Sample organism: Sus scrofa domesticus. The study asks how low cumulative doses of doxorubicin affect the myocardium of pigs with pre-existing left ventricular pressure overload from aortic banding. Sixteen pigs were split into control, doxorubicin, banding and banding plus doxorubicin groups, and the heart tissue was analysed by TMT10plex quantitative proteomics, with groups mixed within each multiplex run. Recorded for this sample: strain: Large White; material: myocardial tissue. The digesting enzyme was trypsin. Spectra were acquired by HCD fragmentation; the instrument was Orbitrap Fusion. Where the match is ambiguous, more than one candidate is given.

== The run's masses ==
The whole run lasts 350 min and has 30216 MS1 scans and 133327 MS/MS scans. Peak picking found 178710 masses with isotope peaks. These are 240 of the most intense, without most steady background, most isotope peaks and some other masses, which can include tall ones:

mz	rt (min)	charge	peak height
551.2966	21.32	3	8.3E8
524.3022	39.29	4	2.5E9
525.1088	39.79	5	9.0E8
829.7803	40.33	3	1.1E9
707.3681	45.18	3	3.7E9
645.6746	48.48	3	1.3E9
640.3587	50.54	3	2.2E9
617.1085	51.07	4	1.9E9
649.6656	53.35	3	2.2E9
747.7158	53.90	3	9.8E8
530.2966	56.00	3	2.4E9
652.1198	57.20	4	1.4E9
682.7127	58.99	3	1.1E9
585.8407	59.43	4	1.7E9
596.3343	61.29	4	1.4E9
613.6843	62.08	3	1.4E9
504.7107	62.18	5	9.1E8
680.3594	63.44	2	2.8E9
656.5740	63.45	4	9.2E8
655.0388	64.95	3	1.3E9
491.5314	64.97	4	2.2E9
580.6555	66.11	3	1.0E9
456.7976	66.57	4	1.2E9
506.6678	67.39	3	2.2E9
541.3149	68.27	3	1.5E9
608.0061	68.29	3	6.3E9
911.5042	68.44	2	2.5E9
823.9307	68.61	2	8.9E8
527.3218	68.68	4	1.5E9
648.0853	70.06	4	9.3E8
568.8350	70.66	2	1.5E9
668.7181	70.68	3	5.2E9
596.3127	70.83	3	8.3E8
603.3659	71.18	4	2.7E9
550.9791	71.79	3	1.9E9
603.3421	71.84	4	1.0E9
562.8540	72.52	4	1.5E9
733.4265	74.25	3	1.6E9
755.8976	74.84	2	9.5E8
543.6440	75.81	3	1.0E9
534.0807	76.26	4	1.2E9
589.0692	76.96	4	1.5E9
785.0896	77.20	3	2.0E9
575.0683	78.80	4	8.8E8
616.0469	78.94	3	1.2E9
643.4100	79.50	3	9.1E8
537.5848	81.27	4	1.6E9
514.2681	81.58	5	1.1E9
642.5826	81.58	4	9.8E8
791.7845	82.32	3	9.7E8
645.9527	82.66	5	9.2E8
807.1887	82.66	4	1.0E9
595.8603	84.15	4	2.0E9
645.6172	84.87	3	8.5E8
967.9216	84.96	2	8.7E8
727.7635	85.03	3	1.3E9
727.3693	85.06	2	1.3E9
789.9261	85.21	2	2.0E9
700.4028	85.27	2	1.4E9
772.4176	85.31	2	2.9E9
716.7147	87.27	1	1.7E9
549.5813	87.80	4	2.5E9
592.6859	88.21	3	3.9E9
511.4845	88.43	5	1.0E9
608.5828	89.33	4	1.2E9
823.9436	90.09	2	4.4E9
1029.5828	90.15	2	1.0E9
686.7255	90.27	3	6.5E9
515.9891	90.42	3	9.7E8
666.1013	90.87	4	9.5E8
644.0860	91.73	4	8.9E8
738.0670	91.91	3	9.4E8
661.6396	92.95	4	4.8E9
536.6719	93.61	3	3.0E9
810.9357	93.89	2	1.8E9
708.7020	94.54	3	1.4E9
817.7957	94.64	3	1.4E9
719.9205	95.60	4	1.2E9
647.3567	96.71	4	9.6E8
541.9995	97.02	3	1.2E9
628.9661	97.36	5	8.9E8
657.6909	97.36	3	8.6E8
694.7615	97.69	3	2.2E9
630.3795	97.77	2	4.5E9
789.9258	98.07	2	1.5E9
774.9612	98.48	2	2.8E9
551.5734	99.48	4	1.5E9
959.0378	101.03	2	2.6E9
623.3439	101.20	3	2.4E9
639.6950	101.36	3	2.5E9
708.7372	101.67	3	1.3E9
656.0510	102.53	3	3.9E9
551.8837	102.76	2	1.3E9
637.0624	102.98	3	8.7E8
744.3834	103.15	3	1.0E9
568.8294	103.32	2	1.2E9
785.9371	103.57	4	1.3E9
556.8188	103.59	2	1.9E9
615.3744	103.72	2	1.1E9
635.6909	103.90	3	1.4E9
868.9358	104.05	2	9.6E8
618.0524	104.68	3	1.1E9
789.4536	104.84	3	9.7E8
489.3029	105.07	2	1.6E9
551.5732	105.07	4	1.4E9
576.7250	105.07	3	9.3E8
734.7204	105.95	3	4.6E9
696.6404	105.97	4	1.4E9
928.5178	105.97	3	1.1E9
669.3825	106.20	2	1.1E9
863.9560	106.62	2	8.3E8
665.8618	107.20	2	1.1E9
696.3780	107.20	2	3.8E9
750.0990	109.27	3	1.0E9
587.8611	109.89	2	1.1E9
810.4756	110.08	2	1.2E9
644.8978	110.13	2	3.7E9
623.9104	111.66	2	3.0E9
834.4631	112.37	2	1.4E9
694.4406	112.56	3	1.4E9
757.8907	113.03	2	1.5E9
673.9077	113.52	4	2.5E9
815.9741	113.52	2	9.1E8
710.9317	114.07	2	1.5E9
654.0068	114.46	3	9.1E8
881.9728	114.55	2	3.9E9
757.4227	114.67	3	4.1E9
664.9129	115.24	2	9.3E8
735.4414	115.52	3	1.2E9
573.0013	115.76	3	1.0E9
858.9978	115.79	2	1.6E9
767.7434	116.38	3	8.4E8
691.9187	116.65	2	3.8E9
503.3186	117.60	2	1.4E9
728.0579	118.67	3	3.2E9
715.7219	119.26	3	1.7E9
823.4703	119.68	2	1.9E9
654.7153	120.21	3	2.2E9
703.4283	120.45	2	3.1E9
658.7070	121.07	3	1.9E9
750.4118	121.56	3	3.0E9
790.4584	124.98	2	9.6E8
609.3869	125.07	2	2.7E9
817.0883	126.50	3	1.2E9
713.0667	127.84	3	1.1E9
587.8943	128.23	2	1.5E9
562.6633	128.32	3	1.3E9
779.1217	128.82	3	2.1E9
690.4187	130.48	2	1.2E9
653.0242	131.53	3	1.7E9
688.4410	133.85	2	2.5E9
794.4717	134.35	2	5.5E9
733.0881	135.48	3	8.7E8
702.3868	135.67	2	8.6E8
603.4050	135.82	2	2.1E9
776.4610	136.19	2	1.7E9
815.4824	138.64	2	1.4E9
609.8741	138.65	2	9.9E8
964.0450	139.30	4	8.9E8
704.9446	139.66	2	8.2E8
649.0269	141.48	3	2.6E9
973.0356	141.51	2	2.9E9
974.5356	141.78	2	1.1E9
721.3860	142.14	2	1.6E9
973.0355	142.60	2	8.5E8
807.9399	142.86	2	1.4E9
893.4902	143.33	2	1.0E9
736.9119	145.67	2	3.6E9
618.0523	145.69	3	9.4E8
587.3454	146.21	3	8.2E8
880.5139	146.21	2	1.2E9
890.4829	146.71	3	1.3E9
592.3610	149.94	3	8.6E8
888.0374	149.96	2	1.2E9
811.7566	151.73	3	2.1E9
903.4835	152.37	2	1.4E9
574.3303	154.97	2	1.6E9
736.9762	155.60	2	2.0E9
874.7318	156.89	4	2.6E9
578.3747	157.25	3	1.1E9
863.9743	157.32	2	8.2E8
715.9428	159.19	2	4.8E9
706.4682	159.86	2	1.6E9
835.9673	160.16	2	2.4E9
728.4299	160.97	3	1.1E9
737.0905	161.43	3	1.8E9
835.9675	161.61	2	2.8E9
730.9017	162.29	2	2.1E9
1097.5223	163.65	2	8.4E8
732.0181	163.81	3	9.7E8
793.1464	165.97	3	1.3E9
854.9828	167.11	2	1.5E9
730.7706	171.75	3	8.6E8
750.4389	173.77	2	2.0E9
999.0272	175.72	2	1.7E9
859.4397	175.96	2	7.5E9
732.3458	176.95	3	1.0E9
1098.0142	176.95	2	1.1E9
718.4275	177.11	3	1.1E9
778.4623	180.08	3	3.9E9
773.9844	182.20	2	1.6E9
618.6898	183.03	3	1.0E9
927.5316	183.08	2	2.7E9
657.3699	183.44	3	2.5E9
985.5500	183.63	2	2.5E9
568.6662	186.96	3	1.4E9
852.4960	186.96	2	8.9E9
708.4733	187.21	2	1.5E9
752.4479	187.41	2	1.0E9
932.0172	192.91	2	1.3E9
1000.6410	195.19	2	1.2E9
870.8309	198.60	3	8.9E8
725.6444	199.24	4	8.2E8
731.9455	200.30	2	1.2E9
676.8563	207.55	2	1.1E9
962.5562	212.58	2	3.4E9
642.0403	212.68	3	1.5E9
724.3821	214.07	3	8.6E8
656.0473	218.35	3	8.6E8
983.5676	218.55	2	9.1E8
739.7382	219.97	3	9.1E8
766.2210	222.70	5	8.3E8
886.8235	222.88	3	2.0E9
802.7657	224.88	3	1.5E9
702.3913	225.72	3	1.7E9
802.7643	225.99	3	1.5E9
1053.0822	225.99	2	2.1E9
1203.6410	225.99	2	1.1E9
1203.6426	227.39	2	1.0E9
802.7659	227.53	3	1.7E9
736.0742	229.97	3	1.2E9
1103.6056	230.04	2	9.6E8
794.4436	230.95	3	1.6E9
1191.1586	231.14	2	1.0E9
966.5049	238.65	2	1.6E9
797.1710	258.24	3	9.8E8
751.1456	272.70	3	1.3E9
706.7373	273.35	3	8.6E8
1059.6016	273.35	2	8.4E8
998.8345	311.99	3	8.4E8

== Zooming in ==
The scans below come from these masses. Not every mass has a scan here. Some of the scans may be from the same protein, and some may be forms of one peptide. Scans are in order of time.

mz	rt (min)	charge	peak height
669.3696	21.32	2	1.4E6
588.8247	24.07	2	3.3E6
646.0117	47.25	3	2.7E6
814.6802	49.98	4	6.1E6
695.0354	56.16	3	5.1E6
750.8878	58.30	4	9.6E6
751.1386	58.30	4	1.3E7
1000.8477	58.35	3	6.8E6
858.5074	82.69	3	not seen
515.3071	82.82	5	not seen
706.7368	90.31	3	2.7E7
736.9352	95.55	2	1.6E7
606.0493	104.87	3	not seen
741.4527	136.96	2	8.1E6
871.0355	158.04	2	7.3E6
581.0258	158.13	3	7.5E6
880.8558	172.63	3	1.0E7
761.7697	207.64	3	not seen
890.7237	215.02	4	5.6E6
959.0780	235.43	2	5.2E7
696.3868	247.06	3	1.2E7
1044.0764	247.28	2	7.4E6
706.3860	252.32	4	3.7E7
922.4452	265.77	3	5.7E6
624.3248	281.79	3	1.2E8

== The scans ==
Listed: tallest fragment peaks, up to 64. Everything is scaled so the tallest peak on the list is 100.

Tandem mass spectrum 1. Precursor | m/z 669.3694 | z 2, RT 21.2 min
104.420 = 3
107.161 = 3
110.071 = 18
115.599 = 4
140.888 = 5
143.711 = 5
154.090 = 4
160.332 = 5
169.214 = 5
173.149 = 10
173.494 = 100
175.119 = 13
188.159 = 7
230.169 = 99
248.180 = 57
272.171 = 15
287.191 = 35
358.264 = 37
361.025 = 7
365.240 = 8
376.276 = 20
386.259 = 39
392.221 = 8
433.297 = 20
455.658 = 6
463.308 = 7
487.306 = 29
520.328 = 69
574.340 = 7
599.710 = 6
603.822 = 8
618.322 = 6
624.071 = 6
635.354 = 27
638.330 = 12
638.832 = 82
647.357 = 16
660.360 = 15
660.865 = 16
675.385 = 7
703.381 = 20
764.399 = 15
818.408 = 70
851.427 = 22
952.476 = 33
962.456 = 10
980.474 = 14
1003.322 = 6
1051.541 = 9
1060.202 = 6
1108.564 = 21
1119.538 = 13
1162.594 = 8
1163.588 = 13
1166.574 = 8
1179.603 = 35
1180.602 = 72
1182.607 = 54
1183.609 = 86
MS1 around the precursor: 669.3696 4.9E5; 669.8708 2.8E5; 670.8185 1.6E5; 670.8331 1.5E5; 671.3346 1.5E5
Putative IDs: {"[TMT6plex]-GVTSEDSGK[TMT6plex]": 0.99}
Peak assignments: 230.169 [intact tag] | 287.191 [b(1)] | 358.264 [a(2)] | 376.276 [y(1)] | 386.259 [b(2)] | 433.297 [y(2)] | 487.306 [b(3)] | 520.328 [y(3)] | 574.340 [b(4)] | 618.322 [y(4)-NH3] | 635.354 [y(4)] | 660.360 [precursor-H2O²⁺] | 660.865 [precursor-H2O²⁺ M+1] | 675.385 [a(5)] | 703.381 [b(5)] | 764.399 [y(5)] | 818.408 [b(6)] | 851.427 [y(6)] | 952.476 [y(7)] | 962.456 [b(8)] | 1051.541 [y(8)]

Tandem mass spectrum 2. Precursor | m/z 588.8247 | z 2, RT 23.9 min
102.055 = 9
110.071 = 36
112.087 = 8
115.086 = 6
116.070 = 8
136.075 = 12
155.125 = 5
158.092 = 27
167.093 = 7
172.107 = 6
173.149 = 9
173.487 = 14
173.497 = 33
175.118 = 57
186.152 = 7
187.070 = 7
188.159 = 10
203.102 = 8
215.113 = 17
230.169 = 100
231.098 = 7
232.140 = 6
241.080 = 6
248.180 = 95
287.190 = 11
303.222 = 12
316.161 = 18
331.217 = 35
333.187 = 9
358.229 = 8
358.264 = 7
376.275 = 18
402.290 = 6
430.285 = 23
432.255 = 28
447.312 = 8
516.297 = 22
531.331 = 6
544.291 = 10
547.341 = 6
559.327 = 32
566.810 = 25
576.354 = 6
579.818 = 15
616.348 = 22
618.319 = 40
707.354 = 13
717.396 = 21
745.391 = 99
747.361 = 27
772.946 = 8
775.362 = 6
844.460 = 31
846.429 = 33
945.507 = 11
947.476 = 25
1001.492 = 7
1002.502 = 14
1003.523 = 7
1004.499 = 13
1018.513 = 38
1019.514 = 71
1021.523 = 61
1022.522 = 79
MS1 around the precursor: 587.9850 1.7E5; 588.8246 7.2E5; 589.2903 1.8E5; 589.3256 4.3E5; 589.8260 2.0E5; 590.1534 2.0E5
Putative IDs: {"[TMT6plex]-TVEGEVTGR": 0.99}
Peak assignments: 102.055 [immonium E] | 112.087 [immonium R-NH3] | 158.092 [y(1)-NH3] | 175.118 [y(1)] | 215.113 [y(2)-NH3] | 230.169 [intact tag] | 232.140 [y(2)] | 303.222 [a(1)] | 316.161 [y(3)-NH3] | 331.217 [b(1)] | 333.187 [y(3)] | 402.290 [a(2)] | 430.285 [b(2)] | 432.255 [y(4)] | 531.331 [a(3)] | 559.327 [b(3)] | 579.818 [precursor-H2O²⁺] | 616.348 [b(4)] | 618.319 [y(6)] | 717.396 [a(5)] | 745.391 [b(5)] | 747.361 [y(7)] | 844.460 [b(6)] | 846.429 [y(8)] | 945.507 [b(7)]

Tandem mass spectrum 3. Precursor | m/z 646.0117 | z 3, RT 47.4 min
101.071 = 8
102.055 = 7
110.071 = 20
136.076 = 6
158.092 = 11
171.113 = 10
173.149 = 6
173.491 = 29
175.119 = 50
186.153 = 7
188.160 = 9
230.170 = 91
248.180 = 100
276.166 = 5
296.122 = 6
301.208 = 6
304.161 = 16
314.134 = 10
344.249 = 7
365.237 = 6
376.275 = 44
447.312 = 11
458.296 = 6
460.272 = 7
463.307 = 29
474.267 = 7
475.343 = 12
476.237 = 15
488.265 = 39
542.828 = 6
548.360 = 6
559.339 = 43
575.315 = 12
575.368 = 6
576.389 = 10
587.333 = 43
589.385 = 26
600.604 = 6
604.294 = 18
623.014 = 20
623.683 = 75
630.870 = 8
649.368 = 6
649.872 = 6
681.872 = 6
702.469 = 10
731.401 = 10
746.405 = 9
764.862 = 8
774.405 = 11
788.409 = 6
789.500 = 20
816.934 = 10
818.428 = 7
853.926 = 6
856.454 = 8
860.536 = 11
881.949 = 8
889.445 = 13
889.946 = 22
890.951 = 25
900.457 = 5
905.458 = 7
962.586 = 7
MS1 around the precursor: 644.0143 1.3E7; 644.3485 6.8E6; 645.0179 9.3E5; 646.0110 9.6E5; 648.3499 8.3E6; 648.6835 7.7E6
Putative IDs: {"[TMT6plex]-MDQITAQK[TMT6plex]EEER": 0.90}
Peak assignments: 101.071 [immonium Q] | 102.055 [immonium E] | 158.092 [y(1)-NH3] | 175.119 [y(1)] | 230.170 [intact tag] | 304.161 [y(2)] | 476.237 [b(2)] | 604.294 [b(3)] | 788.409 [y(11)²⁺] | 816.934 [b(10)²⁺] | 818.428 [b(5)]

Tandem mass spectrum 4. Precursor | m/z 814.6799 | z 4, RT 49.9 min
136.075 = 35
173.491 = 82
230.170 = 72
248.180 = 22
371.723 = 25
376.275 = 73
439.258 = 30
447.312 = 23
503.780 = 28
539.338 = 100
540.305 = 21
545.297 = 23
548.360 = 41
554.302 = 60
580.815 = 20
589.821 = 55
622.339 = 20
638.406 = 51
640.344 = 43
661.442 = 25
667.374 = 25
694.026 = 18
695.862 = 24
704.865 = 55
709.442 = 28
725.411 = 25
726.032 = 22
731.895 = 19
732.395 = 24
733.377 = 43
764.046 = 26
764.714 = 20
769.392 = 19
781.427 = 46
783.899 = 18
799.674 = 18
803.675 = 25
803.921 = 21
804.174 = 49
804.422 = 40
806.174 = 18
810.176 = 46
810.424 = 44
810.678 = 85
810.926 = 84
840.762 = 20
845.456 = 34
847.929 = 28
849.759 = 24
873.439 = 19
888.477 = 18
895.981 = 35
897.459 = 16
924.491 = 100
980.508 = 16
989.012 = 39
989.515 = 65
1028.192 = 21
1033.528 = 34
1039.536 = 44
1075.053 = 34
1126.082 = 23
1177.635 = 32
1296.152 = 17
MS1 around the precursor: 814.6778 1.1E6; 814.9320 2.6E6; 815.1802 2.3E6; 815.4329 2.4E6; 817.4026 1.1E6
Putative IDs: {"[TMT6plex]-VREQYTTATEGTQVERPENQAVYK[TMT6plex]": 0.99}
Peak assignments: 136.075 [immonium Y] | 230.170 [intact tag] | 371.723 [b(4)²⁺] | 376.275 [y(1)] | 503.780 [b(6)²⁺] | 539.338 [y(2)] | 545.297 [b(7)-H2O²⁺] | 554.302 [b(7)²⁺] | 580.815 [b(8)-H2O²⁺] | 589.821 [b(8)²⁺] | 638.406 [y(3)] | 640.344 [b(9)²⁺] | 667.374 [y(9)²⁺] | 695.862 [b(10)-H2O²⁺] | 704.865 [b(10)²⁺] | 709.442 [y(4)] | 725.411 [b(4)-NH3] | 731.895 [y(10)²⁺] | 732.395 [y(10)²⁺ M+1] | 733.377 [b(11)²⁺] | 781.427 [y(11)²⁺] | 783.899 [b(12)²⁺] | 810.176 [precursor-H2O⁴⁺] | 810.424 [precursor-NH3⁴⁺] | 810.678 [precursor-NH3⁴⁺ M+1] | 810.926 [precursor-NH3⁴⁺ M+2] | 845.456 [y(12)²⁺] | 847.929 [b(13)²⁺] | 849.759 [b(20)³⁺] | 873.439 [b(21)³⁺] | 888.477 [b(5)-NH3] | 895.981 [y(13)²⁺] | 897.459 [b(14)²⁺] | 924.491 [y(14)²⁺] | 980.508 [y(15)-NH3²⁺] | 989.012 [y(15)²⁺] | 989.515 [b(6)-NH3] | 1039.536 [y(16)²⁺] | 1075.053 [y(17)²⁺] | 1177.635 [y(8)]

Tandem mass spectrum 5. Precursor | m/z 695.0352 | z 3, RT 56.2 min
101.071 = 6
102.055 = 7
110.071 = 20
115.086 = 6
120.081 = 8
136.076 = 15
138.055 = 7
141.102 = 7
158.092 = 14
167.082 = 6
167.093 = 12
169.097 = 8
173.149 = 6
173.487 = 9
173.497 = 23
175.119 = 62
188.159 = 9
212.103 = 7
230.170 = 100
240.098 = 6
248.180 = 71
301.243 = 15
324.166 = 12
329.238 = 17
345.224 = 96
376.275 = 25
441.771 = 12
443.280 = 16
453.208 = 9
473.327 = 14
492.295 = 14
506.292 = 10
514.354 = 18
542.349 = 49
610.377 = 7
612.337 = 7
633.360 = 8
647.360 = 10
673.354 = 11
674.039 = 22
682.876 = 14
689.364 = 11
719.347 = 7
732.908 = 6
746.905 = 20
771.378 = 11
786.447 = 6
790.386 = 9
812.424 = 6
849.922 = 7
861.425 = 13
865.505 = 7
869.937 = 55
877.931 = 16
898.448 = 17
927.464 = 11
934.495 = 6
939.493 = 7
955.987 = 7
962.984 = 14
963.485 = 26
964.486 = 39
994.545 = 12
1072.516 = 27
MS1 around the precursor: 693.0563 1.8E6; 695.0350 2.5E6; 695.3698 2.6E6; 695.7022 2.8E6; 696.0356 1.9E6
Putative IDs: {"[TMT6plex]-VGGVPSREPNAAQMDGLR": 0.99}
Peak assignments: 101.071 [immonium Q] | 102.055 [immonium E] | 158.092 [y(1)-NH3] | 175.119 [y(1)] | 212.103 [internal PN] | 230.170 [intact tag] | 301.243 [a(1)] | 329.238 [b(1)] | 345.224 [y(3)] | 441.771 [b(7)²⁺] | 443.280 [b(3)] | 506.292 [b(8)²⁺] | 514.354 [a(4)] | 542.349 [b(4)] | 647.360 [b(11)²⁺] | 682.876 [b(12)²⁺] | 689.364 [precursor-NH3³⁺] | 719.347 [y(6)] | 746.905 [b(13)²⁺] | 771.378 [y(14)²⁺] | 790.386 [y(7)] | 812.424 [b(14)²⁺] | 861.425 [y(8)] | 865.505 [b(7)-NH3] | 869.937 [b(15)²⁺] | 877.931 [y(17)²⁺] | 898.448 [b(16)²⁺] | 994.545 [b(8)-NH3] | 1072.516 [y(10)]

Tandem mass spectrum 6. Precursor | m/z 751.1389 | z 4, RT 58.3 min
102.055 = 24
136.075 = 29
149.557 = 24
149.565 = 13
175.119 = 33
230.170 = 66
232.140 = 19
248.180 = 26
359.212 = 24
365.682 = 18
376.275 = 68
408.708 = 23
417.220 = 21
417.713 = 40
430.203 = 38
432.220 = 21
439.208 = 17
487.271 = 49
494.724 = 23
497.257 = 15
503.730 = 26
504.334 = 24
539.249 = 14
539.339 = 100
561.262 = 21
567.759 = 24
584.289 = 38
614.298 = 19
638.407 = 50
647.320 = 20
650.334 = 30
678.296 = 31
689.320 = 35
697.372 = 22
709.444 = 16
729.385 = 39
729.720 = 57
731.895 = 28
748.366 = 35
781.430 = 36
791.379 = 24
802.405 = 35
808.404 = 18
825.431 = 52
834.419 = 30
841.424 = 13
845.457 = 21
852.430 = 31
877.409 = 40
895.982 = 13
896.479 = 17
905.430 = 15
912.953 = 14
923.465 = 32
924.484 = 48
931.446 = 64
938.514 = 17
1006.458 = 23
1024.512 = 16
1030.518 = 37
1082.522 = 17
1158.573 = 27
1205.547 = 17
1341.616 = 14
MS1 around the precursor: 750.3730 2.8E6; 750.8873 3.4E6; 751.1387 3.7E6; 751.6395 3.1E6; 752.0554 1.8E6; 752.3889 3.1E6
Putative IDs: {"[TMT6plex]-EQYTTATEGTQVERPENQAVYK[TMT6plex] as its M+1 isotope": 0.99}
Peak assignments: 102.055 [immonium E] | 136.075 [immonium Y] | 230.170 [intact tag] | 359.212 [b(1)] | 376.275 [y(1)] | 487.271 [b(2)] | 539.339 [y(2)] | 638.407 [y(3)] | 650.334 [b(3)] | 709.444 [y(4)] | 731.895 [y(10)²⁺] | 781.430 [y(11)²⁺] | 834.419 [b(5)-H2O] | 845.457 [y(12)²⁺] | 852.430 [b(5)] | 895.982 [y(13)²⁺] | 896.479 [y(13)²⁺ M+1] | 923.465 [b(6)] | 1024.512 [b(7)] | 1082.522 [b(17)²⁺]

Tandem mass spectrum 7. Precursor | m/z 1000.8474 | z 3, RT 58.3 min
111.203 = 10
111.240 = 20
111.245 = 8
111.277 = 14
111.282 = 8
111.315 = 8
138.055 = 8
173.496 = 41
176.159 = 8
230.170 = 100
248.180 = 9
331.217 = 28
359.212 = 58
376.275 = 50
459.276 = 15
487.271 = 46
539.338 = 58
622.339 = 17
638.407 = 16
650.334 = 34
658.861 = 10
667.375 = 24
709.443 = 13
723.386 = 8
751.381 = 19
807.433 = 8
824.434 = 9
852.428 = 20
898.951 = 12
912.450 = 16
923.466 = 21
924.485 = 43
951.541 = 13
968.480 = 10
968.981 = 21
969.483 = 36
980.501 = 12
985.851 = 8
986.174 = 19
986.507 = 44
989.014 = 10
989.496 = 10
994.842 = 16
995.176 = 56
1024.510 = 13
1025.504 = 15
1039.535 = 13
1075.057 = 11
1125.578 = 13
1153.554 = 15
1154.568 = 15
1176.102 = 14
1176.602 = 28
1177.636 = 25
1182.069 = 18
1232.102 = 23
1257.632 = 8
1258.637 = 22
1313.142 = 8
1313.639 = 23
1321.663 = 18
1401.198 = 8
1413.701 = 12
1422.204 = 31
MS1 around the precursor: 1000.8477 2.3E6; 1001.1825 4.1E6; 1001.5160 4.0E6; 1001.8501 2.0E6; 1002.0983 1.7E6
Relative to scan 4, the neutral mass is about 255.17 Da lighter. Shared peaks include scan 4's y(3), y(4), y(8), y(9)²⁺, y(14)²⁺, y(15)²⁺, y(16)²⁺ and y(17)²⁺.
Putative IDs: {"[TMT6plex]-EQYTTATEGTQVERPENQAVYK[TMT6plex]": 0.99}
Peak assignments: 230.170 [intact tag] | 331.217 [a(1)] | 359.212 [b(1)] | 376.275 [y(1)] | 459.276 [a(2)] | 487.271 [b(2)] | 539.338 [y(2)] | 622.339 [a(3)] | 638.407 [y(3)] | 650.334 [b(3)] | 658.861 [y(9)-NH3²⁺] | 667.375 [y(9)²⁺] | 709.443 [y(4)] | 723.386 [y(10)-NH3²⁺] | 751.381 [b(4)] | 824.434 [a(5)] | 852.428 [b(5)] | 912.450 [b(14)²⁺] | 923.466 [b(6)] | 924.485 [y(14)²⁺] | 951.541 [y(6)] | 980.501 [y(15)-NH3²⁺] | 989.014 [y(15)²⁺] | 994.842 [precursor-H2O³⁺] | 995.176 [precursor-NH3³⁺] | 1024.510 [b(7)] | 1025.504 [b(16)²⁺] | 1039.535 [y(16)²⁺] | 1075.057 [y(17)²⁺] | 1125.578 [y(18)²⁺] | 1153.554 [b(8)] | 1176.102 [y(19)²⁺] | 1176.602 [y(19)²⁺ M+1] | 1177.636 [y(8)] | 1182.069 [b(19)²⁺] | 1257.632 [y(20)²⁺] | 1313.142 [b(21)²⁺] | 1313.639 [b(21)²⁺ M+1] | 1321.663 [y(21)²⁺]

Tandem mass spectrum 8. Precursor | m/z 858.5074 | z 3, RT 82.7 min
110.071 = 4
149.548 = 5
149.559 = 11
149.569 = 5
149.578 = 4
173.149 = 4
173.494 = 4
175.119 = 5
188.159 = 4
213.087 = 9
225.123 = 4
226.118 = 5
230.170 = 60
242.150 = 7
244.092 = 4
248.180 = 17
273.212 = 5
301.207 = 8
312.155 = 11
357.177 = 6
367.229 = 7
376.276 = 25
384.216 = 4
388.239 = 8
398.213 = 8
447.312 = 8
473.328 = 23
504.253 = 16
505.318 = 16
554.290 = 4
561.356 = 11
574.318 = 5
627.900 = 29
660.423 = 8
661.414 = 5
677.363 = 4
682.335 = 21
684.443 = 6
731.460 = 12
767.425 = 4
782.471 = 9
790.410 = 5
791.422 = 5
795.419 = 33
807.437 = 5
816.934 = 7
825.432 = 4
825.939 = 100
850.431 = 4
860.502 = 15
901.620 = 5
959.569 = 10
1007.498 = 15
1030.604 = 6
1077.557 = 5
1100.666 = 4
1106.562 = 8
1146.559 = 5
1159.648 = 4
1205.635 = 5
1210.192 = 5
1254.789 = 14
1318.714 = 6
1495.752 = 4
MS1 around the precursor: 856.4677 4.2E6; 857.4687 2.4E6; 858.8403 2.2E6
Putative IDs: {"[TMT6plex]-HGEEIPDVVLPQQAK[TMT6plex]PK[TMT6plex] as its M+1 isotope": 0.99}
Peak assignments: 110.071 [immonium H] | 230.170 [intact tag] | 312.155 [internal PDV] | 367.229 [b(1)] | 376.276 [y(1)] | 398.213 [b(5)²⁺] | 473.328 [y(2)] | 504.253 [b(7)²⁺] | 627.900 [y(7)²⁺] | 682.335 [b(4)] | 684.443 [y(8)²⁺] | 767.425 [a(5)] | 782.471 [internal PQQAK[TMT6plex]] | 795.419 [b(5)] | 901.620 [y(4)] | 1007.498 [b(7)] | 1106.562 [b(8)] | 1205.635 [b(9)] | 1254.789 [y(7)] | 1318.714 [b(10)]

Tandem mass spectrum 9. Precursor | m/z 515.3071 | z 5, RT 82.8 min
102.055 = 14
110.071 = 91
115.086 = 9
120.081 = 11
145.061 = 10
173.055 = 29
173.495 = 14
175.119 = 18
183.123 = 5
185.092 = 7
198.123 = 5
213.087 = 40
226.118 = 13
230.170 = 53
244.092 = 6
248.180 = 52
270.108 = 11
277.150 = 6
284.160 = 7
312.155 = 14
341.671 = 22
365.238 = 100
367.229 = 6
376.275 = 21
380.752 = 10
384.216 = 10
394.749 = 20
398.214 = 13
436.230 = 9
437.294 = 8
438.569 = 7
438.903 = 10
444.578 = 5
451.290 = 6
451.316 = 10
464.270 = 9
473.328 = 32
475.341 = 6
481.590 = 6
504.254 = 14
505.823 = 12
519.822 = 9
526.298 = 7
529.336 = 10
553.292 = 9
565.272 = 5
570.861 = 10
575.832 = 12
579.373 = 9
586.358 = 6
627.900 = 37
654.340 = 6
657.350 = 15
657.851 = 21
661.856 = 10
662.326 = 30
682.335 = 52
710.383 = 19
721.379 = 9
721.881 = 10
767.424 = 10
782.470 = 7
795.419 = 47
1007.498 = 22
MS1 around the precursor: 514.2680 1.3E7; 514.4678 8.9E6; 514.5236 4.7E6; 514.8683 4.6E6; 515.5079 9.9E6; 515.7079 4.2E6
Putative IDs: {"[TMT6plex]-HGEEIPDVVLPQQAK[TMT6plex]PK[TMT6plex]": 0.99}
Peak assignments: 102.055 [immonium E] | 110.071 [immonium H] | 230.170 [intact tag] | 277.150 [b(3)²⁺] | 312.155 [internal PDV] | 341.671 [b(4)²⁺] | 367.229 [b(1)] | 376.275 [y(1)] | 398.214 [b(5)²⁺] | 451.316 [y(4)²⁺] | 473.328 [y(2)] | 504.254 [b(7)²⁺] | 553.292 [b(3)] | 570.861 [y(6)-NH3²⁺] | 579.373 [y(6)²⁺] | 627.900 [y(7)²⁺] | 654.340 [a(4)] | 682.335 [b(4)] | 767.424 [a(5)] | 782.470 [internal PQQAK[TMT6plex]] | 795.419 [b(5)] | 1007.498 [b(7)]

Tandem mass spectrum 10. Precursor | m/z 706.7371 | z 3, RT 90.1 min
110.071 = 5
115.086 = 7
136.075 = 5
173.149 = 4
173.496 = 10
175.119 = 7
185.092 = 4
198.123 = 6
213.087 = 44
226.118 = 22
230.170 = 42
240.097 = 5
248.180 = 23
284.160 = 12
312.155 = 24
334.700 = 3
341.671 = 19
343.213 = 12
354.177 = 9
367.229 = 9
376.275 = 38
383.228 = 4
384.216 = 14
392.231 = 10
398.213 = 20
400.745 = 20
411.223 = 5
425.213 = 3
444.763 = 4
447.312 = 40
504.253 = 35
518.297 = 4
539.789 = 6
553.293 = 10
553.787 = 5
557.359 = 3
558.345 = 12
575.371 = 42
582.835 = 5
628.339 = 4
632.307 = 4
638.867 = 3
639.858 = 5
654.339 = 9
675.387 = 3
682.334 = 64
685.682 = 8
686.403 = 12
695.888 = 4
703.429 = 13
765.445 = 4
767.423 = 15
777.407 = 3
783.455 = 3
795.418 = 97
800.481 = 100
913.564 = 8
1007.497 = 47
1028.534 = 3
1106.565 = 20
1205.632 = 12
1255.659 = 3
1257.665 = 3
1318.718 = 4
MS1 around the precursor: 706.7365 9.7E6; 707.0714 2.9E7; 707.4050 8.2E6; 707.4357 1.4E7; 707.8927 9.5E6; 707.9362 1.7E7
Relative to scan 9, this peptide measures about 454.31 Da lighter. The peaks in common include scan 9's b(3), b(4), b(4)²⁺, b(5), b(5)²⁺, b(7), b(7)²⁺ and y(1). Moved by the same mass, divided by the ion's charge: scan 9's y(7)²⁺ to 400.745 (y(5)²⁺ here).
Putative IDs: {"[TMT6plex]-HGEEIPDVVLPQQAK[TMT6plex]": 0.99}
Peak assignments: 110.071 [immonium H] | 185.092 [internal PD-CO] | 198.123 [internal PQ-CO] | 213.087 [internal PD] | 226.118 [internal PQ] | 230.170 [intact tag] | 312.155 [internal PDV] | 341.671 [b(4)²⁺] | 354.177 [internal PQQ] | 367.229 [b(1)] | 376.275 [y(1)] | 392.231 [y(5)-NH3²⁺] | 398.213 [b(5)²⁺] | 400.745 [y(5)²⁺] | 411.223 [internal PDVV] | 425.213 [internal PQQA] | 447.312 [y(2)] | 504.253 [b(7)²⁺] | 553.293 [b(3)] | 553.787 [b(8)²⁺] | 557.359 [y(3)-H2O] | 558.345 [y(3)-NH3] | 575.371 [y(3)] | 654.339 [a(4)] | 682.334 [b(4)] | 686.403 [y(4)-NH3] | 703.429 [y(4)] | 767.423 [a(5)] | 777.407 [b(5)-H2O] | 783.455 [y(12)²⁺] | 795.418 [b(5)] | 800.481 [y(5)] | 913.564 [y(6)] | 1007.497 [b(7)] | 1106.565 [b(8)] | 1205.632 [b(9)] | 1318.718 [b(10)]

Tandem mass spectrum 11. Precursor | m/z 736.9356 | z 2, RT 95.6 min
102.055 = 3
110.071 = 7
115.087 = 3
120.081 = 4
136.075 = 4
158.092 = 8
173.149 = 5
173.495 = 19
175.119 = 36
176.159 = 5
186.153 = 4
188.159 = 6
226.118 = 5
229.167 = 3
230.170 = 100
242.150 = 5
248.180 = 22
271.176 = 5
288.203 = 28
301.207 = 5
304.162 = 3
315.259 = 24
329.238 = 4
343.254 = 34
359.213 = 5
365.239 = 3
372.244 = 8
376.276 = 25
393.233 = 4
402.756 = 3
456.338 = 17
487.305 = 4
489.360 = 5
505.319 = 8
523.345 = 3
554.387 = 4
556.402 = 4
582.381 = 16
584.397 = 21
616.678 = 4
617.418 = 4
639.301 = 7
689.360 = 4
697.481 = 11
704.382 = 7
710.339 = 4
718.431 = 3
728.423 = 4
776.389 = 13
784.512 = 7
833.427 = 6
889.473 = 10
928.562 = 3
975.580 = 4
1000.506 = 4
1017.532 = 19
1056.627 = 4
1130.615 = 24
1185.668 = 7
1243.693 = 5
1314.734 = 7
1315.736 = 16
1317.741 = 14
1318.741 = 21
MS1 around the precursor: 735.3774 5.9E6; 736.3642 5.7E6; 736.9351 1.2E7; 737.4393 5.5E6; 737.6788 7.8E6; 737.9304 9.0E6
Putative IDs: {"[TMT6plex]-IIQISSGQELR": 0.99}
Peak assignments: 102.055 [immonium E] | 158.092 [y(1)-NH3] | 175.119 [y(1)] | 230.170 [intact tag] | 242.150 [internal IQ] | 271.176 [y(2)-NH3] | 288.203 [y(2)] | 315.259 [a(1)] | 343.254 [b(1)] | 456.338 [b(2)] | 556.402 [a(3)] | 584.397 [b(3)] | 689.360 [y(6)] | 697.481 [b(4)] | 728.423 [precursor-NH3²⁺] | 776.389 [y(7)] | 784.512 [b(5)] | 889.473 [y(8)] | 928.562 [b(7)] | 1000.506 [y(9)-NH3] | 1017.532 [y(9)] | 1056.627 [b(8)] | 1130.615 [y(10)] | 1185.668 [b(9)]

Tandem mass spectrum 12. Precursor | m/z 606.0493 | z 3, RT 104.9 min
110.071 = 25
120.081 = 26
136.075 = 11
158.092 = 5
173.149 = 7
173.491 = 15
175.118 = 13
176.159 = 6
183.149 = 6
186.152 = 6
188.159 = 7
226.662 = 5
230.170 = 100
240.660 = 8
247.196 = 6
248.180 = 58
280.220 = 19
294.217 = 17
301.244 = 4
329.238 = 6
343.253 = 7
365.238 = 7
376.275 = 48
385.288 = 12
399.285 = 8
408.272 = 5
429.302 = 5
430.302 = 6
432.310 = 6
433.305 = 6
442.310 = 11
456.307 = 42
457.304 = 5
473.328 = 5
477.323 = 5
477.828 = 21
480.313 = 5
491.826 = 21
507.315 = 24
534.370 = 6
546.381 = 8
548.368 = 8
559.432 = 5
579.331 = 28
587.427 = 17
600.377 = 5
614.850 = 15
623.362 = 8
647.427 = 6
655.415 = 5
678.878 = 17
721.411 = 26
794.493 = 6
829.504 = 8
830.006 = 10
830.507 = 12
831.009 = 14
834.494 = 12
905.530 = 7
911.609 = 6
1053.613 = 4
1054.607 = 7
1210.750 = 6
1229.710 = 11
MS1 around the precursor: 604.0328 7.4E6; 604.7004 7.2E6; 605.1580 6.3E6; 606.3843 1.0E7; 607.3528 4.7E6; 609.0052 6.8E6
Putative IDs: {"[TMT6plex]-K[TMT6plex]PLNALDVMK[TMT6plex]": 0.99}
Peak assignments: 230.170 [intact tag] | 294.217 [b(1)²⁺] | 376.275 [y(1)] | 399.285 [b(3)²⁺] | 456.307 [b(4)²⁺] | 491.826 [b(5)²⁺] | 507.315 [y(2)] | 548.368 [b(6)²⁺] | 559.432 [a(1)] | 587.427 [b(1)] | 600.377 [precursor-NH3³⁺] | 655.415 [b(8)²⁺] | 721.411 [y(4)] | 834.494 [y(5)] | 905.530 [y(6)] | 911.609 [b(4)] | 1210.750 [b(7)] | 1229.710 [y(9)]

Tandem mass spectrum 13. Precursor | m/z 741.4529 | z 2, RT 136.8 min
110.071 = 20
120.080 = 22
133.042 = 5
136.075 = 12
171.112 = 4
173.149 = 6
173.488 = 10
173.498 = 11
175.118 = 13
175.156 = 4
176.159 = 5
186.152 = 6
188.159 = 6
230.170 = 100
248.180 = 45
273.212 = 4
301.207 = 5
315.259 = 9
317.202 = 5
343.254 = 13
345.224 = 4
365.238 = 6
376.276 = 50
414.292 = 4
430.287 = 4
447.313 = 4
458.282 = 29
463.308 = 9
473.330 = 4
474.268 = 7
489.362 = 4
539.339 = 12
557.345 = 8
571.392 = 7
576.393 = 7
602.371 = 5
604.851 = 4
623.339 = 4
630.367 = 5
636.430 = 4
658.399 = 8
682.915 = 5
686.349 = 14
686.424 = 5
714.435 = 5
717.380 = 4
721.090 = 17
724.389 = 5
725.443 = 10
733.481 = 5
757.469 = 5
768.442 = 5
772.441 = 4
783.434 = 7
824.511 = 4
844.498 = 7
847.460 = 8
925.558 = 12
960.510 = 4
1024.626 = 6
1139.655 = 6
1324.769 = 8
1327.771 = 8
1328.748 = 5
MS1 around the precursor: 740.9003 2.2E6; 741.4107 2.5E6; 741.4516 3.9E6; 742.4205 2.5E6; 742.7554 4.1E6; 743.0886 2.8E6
Putative IDs: {"[TMT6plex]-IDVTVSVYK[TMT6plex]": 0.99}
Peak assignments: 136.075 [immonium Y] | 230.170 [intact tag] | 315.259 [a(1)] | 343.254 [b(1)] | 376.276 [y(1)] | 430.287 [a(2)] | 458.282 [b(2)] | 539.339 [y(2)] | 557.345 [b(3)] | 658.399 [b(4)] | 725.443 [y(4)] | 757.469 [b(5)] | 824.511 [y(5)] | 844.498 [b(6)] | 925.558 [y(6)] | 1024.626 [y(7)] | 1139.655 [y(8)]

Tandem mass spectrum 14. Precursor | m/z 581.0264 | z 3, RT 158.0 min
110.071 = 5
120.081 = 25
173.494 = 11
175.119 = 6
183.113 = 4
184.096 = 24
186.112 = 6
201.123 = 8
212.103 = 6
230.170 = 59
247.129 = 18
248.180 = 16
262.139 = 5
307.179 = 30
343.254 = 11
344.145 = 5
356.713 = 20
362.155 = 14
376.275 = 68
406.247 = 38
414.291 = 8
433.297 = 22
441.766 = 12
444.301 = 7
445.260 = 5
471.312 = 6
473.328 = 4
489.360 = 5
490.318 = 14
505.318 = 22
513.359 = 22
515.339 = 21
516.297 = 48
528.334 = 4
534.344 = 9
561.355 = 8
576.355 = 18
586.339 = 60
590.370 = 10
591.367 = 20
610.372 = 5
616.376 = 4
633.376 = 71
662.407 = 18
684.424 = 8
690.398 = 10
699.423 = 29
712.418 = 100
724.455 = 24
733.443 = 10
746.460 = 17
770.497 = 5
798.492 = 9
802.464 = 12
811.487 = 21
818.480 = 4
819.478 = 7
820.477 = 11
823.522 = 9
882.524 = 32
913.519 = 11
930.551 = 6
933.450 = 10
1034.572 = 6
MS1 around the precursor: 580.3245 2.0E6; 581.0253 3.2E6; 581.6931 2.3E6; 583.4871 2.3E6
Putative IDs: {"[TMT6plex]-GASAPVVALLGAEK[TMT6plex]": 0.99}
Peak assignments: 230.170 [intact tag] | 376.275 [y(1)] | 445.260 [b(3)] | 505.318 [y(2)] | 516.297 [b(4)] | 576.355 [y(3)] | 633.376 [y(4)] | 684.424 [a(6)] | 712.418 [b(6)] | 746.460 [y(5)] | 811.487 [b(7)] | 882.524 [b(8)]

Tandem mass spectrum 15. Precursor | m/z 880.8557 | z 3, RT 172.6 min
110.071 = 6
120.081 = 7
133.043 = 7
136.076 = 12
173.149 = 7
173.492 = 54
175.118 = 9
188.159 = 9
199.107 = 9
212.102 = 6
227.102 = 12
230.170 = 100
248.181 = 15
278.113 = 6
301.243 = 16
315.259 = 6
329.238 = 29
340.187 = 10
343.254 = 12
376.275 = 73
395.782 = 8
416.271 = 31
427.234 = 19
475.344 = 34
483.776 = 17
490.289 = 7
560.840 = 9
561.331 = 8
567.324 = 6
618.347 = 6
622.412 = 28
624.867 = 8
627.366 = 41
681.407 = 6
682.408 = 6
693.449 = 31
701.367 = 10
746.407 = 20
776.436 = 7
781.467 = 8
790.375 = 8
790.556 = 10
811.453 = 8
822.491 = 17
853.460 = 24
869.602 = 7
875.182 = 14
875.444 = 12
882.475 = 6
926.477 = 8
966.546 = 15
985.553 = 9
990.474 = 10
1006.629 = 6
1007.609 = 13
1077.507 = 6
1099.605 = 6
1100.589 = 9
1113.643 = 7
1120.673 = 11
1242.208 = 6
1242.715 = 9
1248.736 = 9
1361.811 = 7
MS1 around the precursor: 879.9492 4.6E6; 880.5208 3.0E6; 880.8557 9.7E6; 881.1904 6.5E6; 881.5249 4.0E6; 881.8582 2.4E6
Putative IDs: {"[TMT6plex]-VSPNPELLSLLQNSEGK[TMT6plex]K[TMT6plex]": 0.99}
Peak assignments: 230.170 [intact tag] | 301.243 [a(1)] | 329.238 [b(1)] | 340.187 [internal PEL] | 376.275 [y(1)] | 395.782 [y(3)²⁺] | 416.271 [b(2)] | 560.840 [y(6)²⁺] | 624.867 [y(7)²⁺] | 627.366 [b(4)] | 681.407 [y(8)²⁺] | 781.467 [y(10)²⁺] | 790.556 [y(3)] | 853.460 [b(6)] | 875.182 [precursor-NH3³⁺] | 966.546 [b(7)] | 1006.629 [y(5)] | 1007.609 [y(14)²⁺] | 1120.673 [y(6)] | 1248.736 [y(7)] | 1361.811 [y(8)]

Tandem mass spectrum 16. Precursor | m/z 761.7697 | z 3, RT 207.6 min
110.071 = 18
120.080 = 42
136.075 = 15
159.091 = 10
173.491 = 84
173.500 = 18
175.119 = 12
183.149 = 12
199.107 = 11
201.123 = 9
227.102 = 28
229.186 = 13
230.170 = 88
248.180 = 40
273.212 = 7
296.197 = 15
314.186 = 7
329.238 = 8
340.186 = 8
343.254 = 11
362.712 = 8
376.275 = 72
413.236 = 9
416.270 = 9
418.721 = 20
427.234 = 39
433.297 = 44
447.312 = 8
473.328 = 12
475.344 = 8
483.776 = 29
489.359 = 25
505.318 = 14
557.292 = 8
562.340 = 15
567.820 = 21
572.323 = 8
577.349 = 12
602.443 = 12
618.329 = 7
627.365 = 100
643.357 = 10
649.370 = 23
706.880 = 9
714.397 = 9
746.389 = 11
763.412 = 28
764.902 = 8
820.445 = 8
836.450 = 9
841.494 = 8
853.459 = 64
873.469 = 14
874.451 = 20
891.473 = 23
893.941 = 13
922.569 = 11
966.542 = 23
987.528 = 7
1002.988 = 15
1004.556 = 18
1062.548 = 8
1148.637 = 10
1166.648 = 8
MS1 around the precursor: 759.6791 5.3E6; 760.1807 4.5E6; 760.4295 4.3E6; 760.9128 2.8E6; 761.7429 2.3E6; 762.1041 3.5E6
Against scan 15, the neutral mass is about 357.26 Da lighter. The peaks in common include scan 15's b(1), b(2), b(4), b(6), b(7) and y(1). Moved by the same mass: scan 15's y(3) to 433.297 (y(2) here), y(5) to 649.370 (y(4) here), y(6) to 763.412 (y(5) here), y(7) to 891.473 (y(6) here), y(8) to 1004.556 (y(7) here).
Putative IDs: {"[TMT6plex]-VSPNPELLSLLQNSEGK[TMT6plex]": 0.99}
Peak assignments: 230.170 [intact tag] | 329.238 [b(1)] | 340.186 [internal PEL] | 376.275 [y(1)] | 416.270 [b(2)] | 433.297 [y(2)] | 562.340 [y(3)] | 627.365 [b(4)] | 649.370 [y(4)] | 746.389 [y(5)-NH3] | 763.412 [y(5)] | 853.459 [b(6)] | 873.469 [y(6)-H2O] | 874.451 [y(6)-NH3] | 891.473 [y(6)] | 966.542 [b(7)] | 987.528 [y(7)-NH3] | 1004.556 [y(7)]

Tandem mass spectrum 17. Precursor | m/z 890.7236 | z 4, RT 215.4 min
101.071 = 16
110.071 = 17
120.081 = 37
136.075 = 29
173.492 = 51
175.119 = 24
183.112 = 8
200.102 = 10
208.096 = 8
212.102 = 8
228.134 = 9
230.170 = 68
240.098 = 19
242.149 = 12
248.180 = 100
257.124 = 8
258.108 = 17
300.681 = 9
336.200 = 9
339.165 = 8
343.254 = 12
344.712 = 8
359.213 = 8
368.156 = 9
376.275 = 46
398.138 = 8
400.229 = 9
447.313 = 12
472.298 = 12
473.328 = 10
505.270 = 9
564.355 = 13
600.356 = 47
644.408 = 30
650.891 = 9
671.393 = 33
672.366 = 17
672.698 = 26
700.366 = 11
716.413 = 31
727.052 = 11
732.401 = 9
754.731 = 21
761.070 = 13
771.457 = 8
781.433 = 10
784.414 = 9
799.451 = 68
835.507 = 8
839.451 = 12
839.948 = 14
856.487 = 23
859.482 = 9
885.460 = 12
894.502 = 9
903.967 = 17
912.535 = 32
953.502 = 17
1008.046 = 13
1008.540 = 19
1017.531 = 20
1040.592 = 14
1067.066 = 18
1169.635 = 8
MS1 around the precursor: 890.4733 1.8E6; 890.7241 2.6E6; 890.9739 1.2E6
Putative IDs: no peptide assigned

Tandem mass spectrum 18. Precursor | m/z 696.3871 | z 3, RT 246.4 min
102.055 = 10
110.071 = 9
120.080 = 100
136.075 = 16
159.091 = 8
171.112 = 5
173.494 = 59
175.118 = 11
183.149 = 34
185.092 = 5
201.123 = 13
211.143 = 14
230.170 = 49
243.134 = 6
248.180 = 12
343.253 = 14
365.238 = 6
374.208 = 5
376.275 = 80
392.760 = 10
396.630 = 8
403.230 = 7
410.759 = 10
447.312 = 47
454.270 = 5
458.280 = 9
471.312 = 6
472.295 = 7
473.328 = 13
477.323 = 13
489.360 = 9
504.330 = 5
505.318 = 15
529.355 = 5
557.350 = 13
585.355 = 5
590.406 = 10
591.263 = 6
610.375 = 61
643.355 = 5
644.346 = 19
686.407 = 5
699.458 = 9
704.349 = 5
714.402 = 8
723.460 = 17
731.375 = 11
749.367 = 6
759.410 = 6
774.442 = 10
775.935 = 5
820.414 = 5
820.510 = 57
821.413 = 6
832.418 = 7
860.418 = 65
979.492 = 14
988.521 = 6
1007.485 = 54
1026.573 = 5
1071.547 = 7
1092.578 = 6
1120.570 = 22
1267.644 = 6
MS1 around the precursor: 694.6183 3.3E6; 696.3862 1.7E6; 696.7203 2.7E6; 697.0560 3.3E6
Putative IDs: {"[TMT6plex]-LEGDSEFLFPLYAK[TMT6plex]": 0.99}
Peak assignments: 102.055 [immonium E] | 120.080 [immonium F] | 136.075 [immonium Y] | 183.149 [internal PL-CO] | 211.143 [internal PL] | 230.170 [intact tag] | 343.253 [b(1)] | 374.208 [internal PLY] | 376.275 [y(1)] | 410.759 [y(5)²⁺] | 447.312 [y(2)] | 472.295 [b(2)] | 610.375 [y(3)] | 644.346 [b(4)] | 723.460 [y(4)] | 731.375 [b(5)] | 820.510 [y(5)] | 832.418 [a(6)] | 860.418 [b(6)] | 979.492 [a(7)] | 1007.485 [b(7)] | 1092.578 [a(8)] | 1120.570 [b(8)] | 1267.644 [b(9)]

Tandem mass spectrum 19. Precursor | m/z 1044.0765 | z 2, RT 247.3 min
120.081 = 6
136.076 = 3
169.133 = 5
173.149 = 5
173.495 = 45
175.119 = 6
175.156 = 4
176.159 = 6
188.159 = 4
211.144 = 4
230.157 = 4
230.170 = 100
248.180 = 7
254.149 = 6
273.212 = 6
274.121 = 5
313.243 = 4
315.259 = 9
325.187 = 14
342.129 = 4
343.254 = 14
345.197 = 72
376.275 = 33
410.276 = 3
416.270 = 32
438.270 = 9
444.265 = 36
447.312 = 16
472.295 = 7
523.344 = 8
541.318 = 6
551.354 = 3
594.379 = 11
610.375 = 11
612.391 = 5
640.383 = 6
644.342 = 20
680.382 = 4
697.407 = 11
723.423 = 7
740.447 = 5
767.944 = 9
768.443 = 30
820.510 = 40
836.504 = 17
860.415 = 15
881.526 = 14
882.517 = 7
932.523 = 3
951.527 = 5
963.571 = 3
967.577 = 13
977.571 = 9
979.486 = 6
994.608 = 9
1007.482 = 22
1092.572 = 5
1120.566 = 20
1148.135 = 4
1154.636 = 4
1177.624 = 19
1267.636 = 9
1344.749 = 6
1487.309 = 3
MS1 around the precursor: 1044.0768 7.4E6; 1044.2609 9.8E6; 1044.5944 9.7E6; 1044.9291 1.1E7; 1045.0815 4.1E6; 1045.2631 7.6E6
The same neutral mass as scan 18, at another charge. The peaks in common include that scan's b(6), b(7), b(8), b(9), y(1), y(2), y(3) and y(5).
Putative IDs: {"[TMT6plex]-LEGDSEFLFPLYAK[TMT6plex]": 0.99}
Peak assignments: 120.081 [immonium F] | 136.076 [immonium Y] | 230.170 [intact tag] | 315.259 [a(1)] | 343.254 [b(1)] | 376.275 [y(1)] | 447.312 [y(2)] | 472.295 [b(2)] | 610.375 [y(3)] | 644.342 [b(4)] | 820.510 [y(5)] | 860.415 [b(6)] | 967.577 [y(6)] | 979.486 [a(7)] | 1007.482 [b(7)] | 1092.572 [a(8)] | 1120.566 [b(8)] | 1267.636 [b(9)]
Probable second peptide in the scan: [TMT6plex]-DVPVGAIIC[Carbamidomethyl]ITVEK[TMT6plex]PEDIEAFK[TMT6plex]/3 at m/z 1044.26, with 444.265 [b(2)] | 523.344 [y(2)] | 541.318 [b(3)] | 594.379 [y(3)] | 640.383 [b(4)] | 697.407 [b(5)] | 723.423 [y(4)] | 768.443 [b(6)] | 836.504 [y(5)] | 881.526 [b(7)] | 951.527 [y(6)] | 994.608 [b(8)] | 1154.636 [b(9)] | 1177.624 [y(8)]

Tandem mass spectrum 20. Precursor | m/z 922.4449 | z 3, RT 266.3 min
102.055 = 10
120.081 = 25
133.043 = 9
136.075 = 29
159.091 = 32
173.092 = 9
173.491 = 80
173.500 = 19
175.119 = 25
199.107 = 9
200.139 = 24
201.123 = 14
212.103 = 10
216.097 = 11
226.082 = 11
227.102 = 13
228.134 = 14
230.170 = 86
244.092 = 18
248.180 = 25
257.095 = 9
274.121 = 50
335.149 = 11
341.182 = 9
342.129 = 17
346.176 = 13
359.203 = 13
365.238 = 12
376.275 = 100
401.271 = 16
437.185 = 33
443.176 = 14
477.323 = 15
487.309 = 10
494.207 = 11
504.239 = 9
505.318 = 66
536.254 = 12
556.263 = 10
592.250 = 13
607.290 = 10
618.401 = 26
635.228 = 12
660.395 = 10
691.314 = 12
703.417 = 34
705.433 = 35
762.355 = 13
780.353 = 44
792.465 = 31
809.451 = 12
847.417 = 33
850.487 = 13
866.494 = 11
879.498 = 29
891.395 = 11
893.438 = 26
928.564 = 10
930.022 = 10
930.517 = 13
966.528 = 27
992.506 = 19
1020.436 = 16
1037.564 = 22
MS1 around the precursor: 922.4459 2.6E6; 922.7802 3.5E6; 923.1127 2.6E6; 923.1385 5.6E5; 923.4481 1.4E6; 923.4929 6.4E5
Putative IDs: {"[TMT6plex]-GAFC[Carbamidomethyl]DLVWSDPEDVDTWAISPR": 0.35}
Peak assignments: 102.055 [immonium E] | 120.081 [immonium F] | 133.043 [immonium C(cam)] | 159.091 [immonium W] | 175.119 [y(1)] | 228.134 [y(4)-NH3²⁺] | 230.170 [intact tag] | 359.203 [y(3)] | 780.353 [b(5)] | 893.438 [b(6)] | 992.506 [b(7)]

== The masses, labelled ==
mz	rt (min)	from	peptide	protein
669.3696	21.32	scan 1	[TMT6plex]-GVTSEDSGK[TMT6plex]	MYOM2
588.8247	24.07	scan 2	[TMT6plex]-TVEGEVTGR	Gamma-sarcoglycan (A0A480QXF8)
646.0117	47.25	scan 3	[TMT6plex]-MDQITAQK[TMT6plex]EEER	SYNPO2
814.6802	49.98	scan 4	[TMT6plex]-VREQYTTATEGTQVERPENQAVYK[TMT6plex]	Gamma-sarcoglycan (A0A480QXF8)
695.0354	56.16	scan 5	[TMT6plex]-VGGVPSREPNAAQMDGLR	SYNPO2
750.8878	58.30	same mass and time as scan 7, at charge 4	[TMT6plex]-EQYTTATEGTQVERPENQAVYK[TMT6plex]	Gamma-sarcoglycan (A0A480QXF8)
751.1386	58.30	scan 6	[TMT6plex]-EQYTTATEGTQVERPENQAVYK[TMT6plex] as its M+1 isotope	Gamma-sarcoglycan (A0A480QXF8)
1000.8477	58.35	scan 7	[TMT6plex]-EQYTTATEGTQVERPENQAVYK[TMT6plex]	Gamma-sarcoglycan (A0A480QXF8)
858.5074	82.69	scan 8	[TMT6plex]-HGEEIPDVVLPQQAK[TMT6plex]PK[TMT6plex] as its M+1 isotope	MYOM2
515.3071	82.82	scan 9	[TMT6plex]-HGEEIPDVVLPQQAK[TMT6plex]PK[TMT6plex]	MYOM2
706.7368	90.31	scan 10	[TMT6plex]-HGEEIPDVVLPQQAK[TMT6plex]	MYOM2
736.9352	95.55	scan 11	[TMT6plex]-IIQISSGQELR	SYNPO2
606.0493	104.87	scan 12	[TMT6plex]-K[TMT6plex]PLNALDVMK[TMT6plex]	SYNPO2
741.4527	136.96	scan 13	[TMT6plex]-IDVTVSVYK[TMT6plex]	MYOM2
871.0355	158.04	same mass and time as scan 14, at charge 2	[TMT6plex]-GASAPVVALLGAEK[TMT6plex]	SYNPO2
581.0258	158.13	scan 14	[TMT6plex]-GASAPVVALLGAEK[TMT6plex]	SYNPO2
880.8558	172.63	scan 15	[TMT6plex]-VSPNPELLSLLQNSEGK[TMT6plex]K[TMT6plex]	SYNPO2
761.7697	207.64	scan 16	[TMT6plex]-VSPNPELLSLLQNSEGK[TMT6plex]	SYNPO2
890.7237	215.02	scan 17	unknown	-
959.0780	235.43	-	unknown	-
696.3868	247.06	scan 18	[TMT6plex]-LEGDSEFLFPLYAK[TMT6plex]	Gamma-sarcoglycan (A0A480QXF8)
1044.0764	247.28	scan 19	[TMT6plex]-LEGDSEFLFPLYAK[TMT6plex]	Gamma-sarcoglycan (A0A480QXF8)
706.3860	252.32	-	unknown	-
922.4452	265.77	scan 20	[TMT6plex]-GAFC[Carbamidomethyl]DLVWSDPEDVDTWAISPR (only a guess)	PPP6C, if the peptide is right
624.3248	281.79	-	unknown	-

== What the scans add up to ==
- Scans 1, 8, 9, 10 and 13: 4 peptides of Myomesin 2 (MYOM2, A0A8D1E6J6). These scans cover residues 1429-1437 and 1451-1476 of its 1484 residues.
- Scans 2, 4, 6, 7, 18 and 19: 4 peptides of Gamma-sarcoglycan (A0A480QXF8). These scans cover residues 82-105, 160-173 and 197-205 of its 370 residues.
- Scans 3, 5, 11, 12, 14, 15 and 16: 7 peptides of Synaptopodin 2 (SYNPO2, A0A4X1V7E0). These scans cover residues 134-147, 183-193, 427-456, 629-646 and 882-891 of its 1018 residues.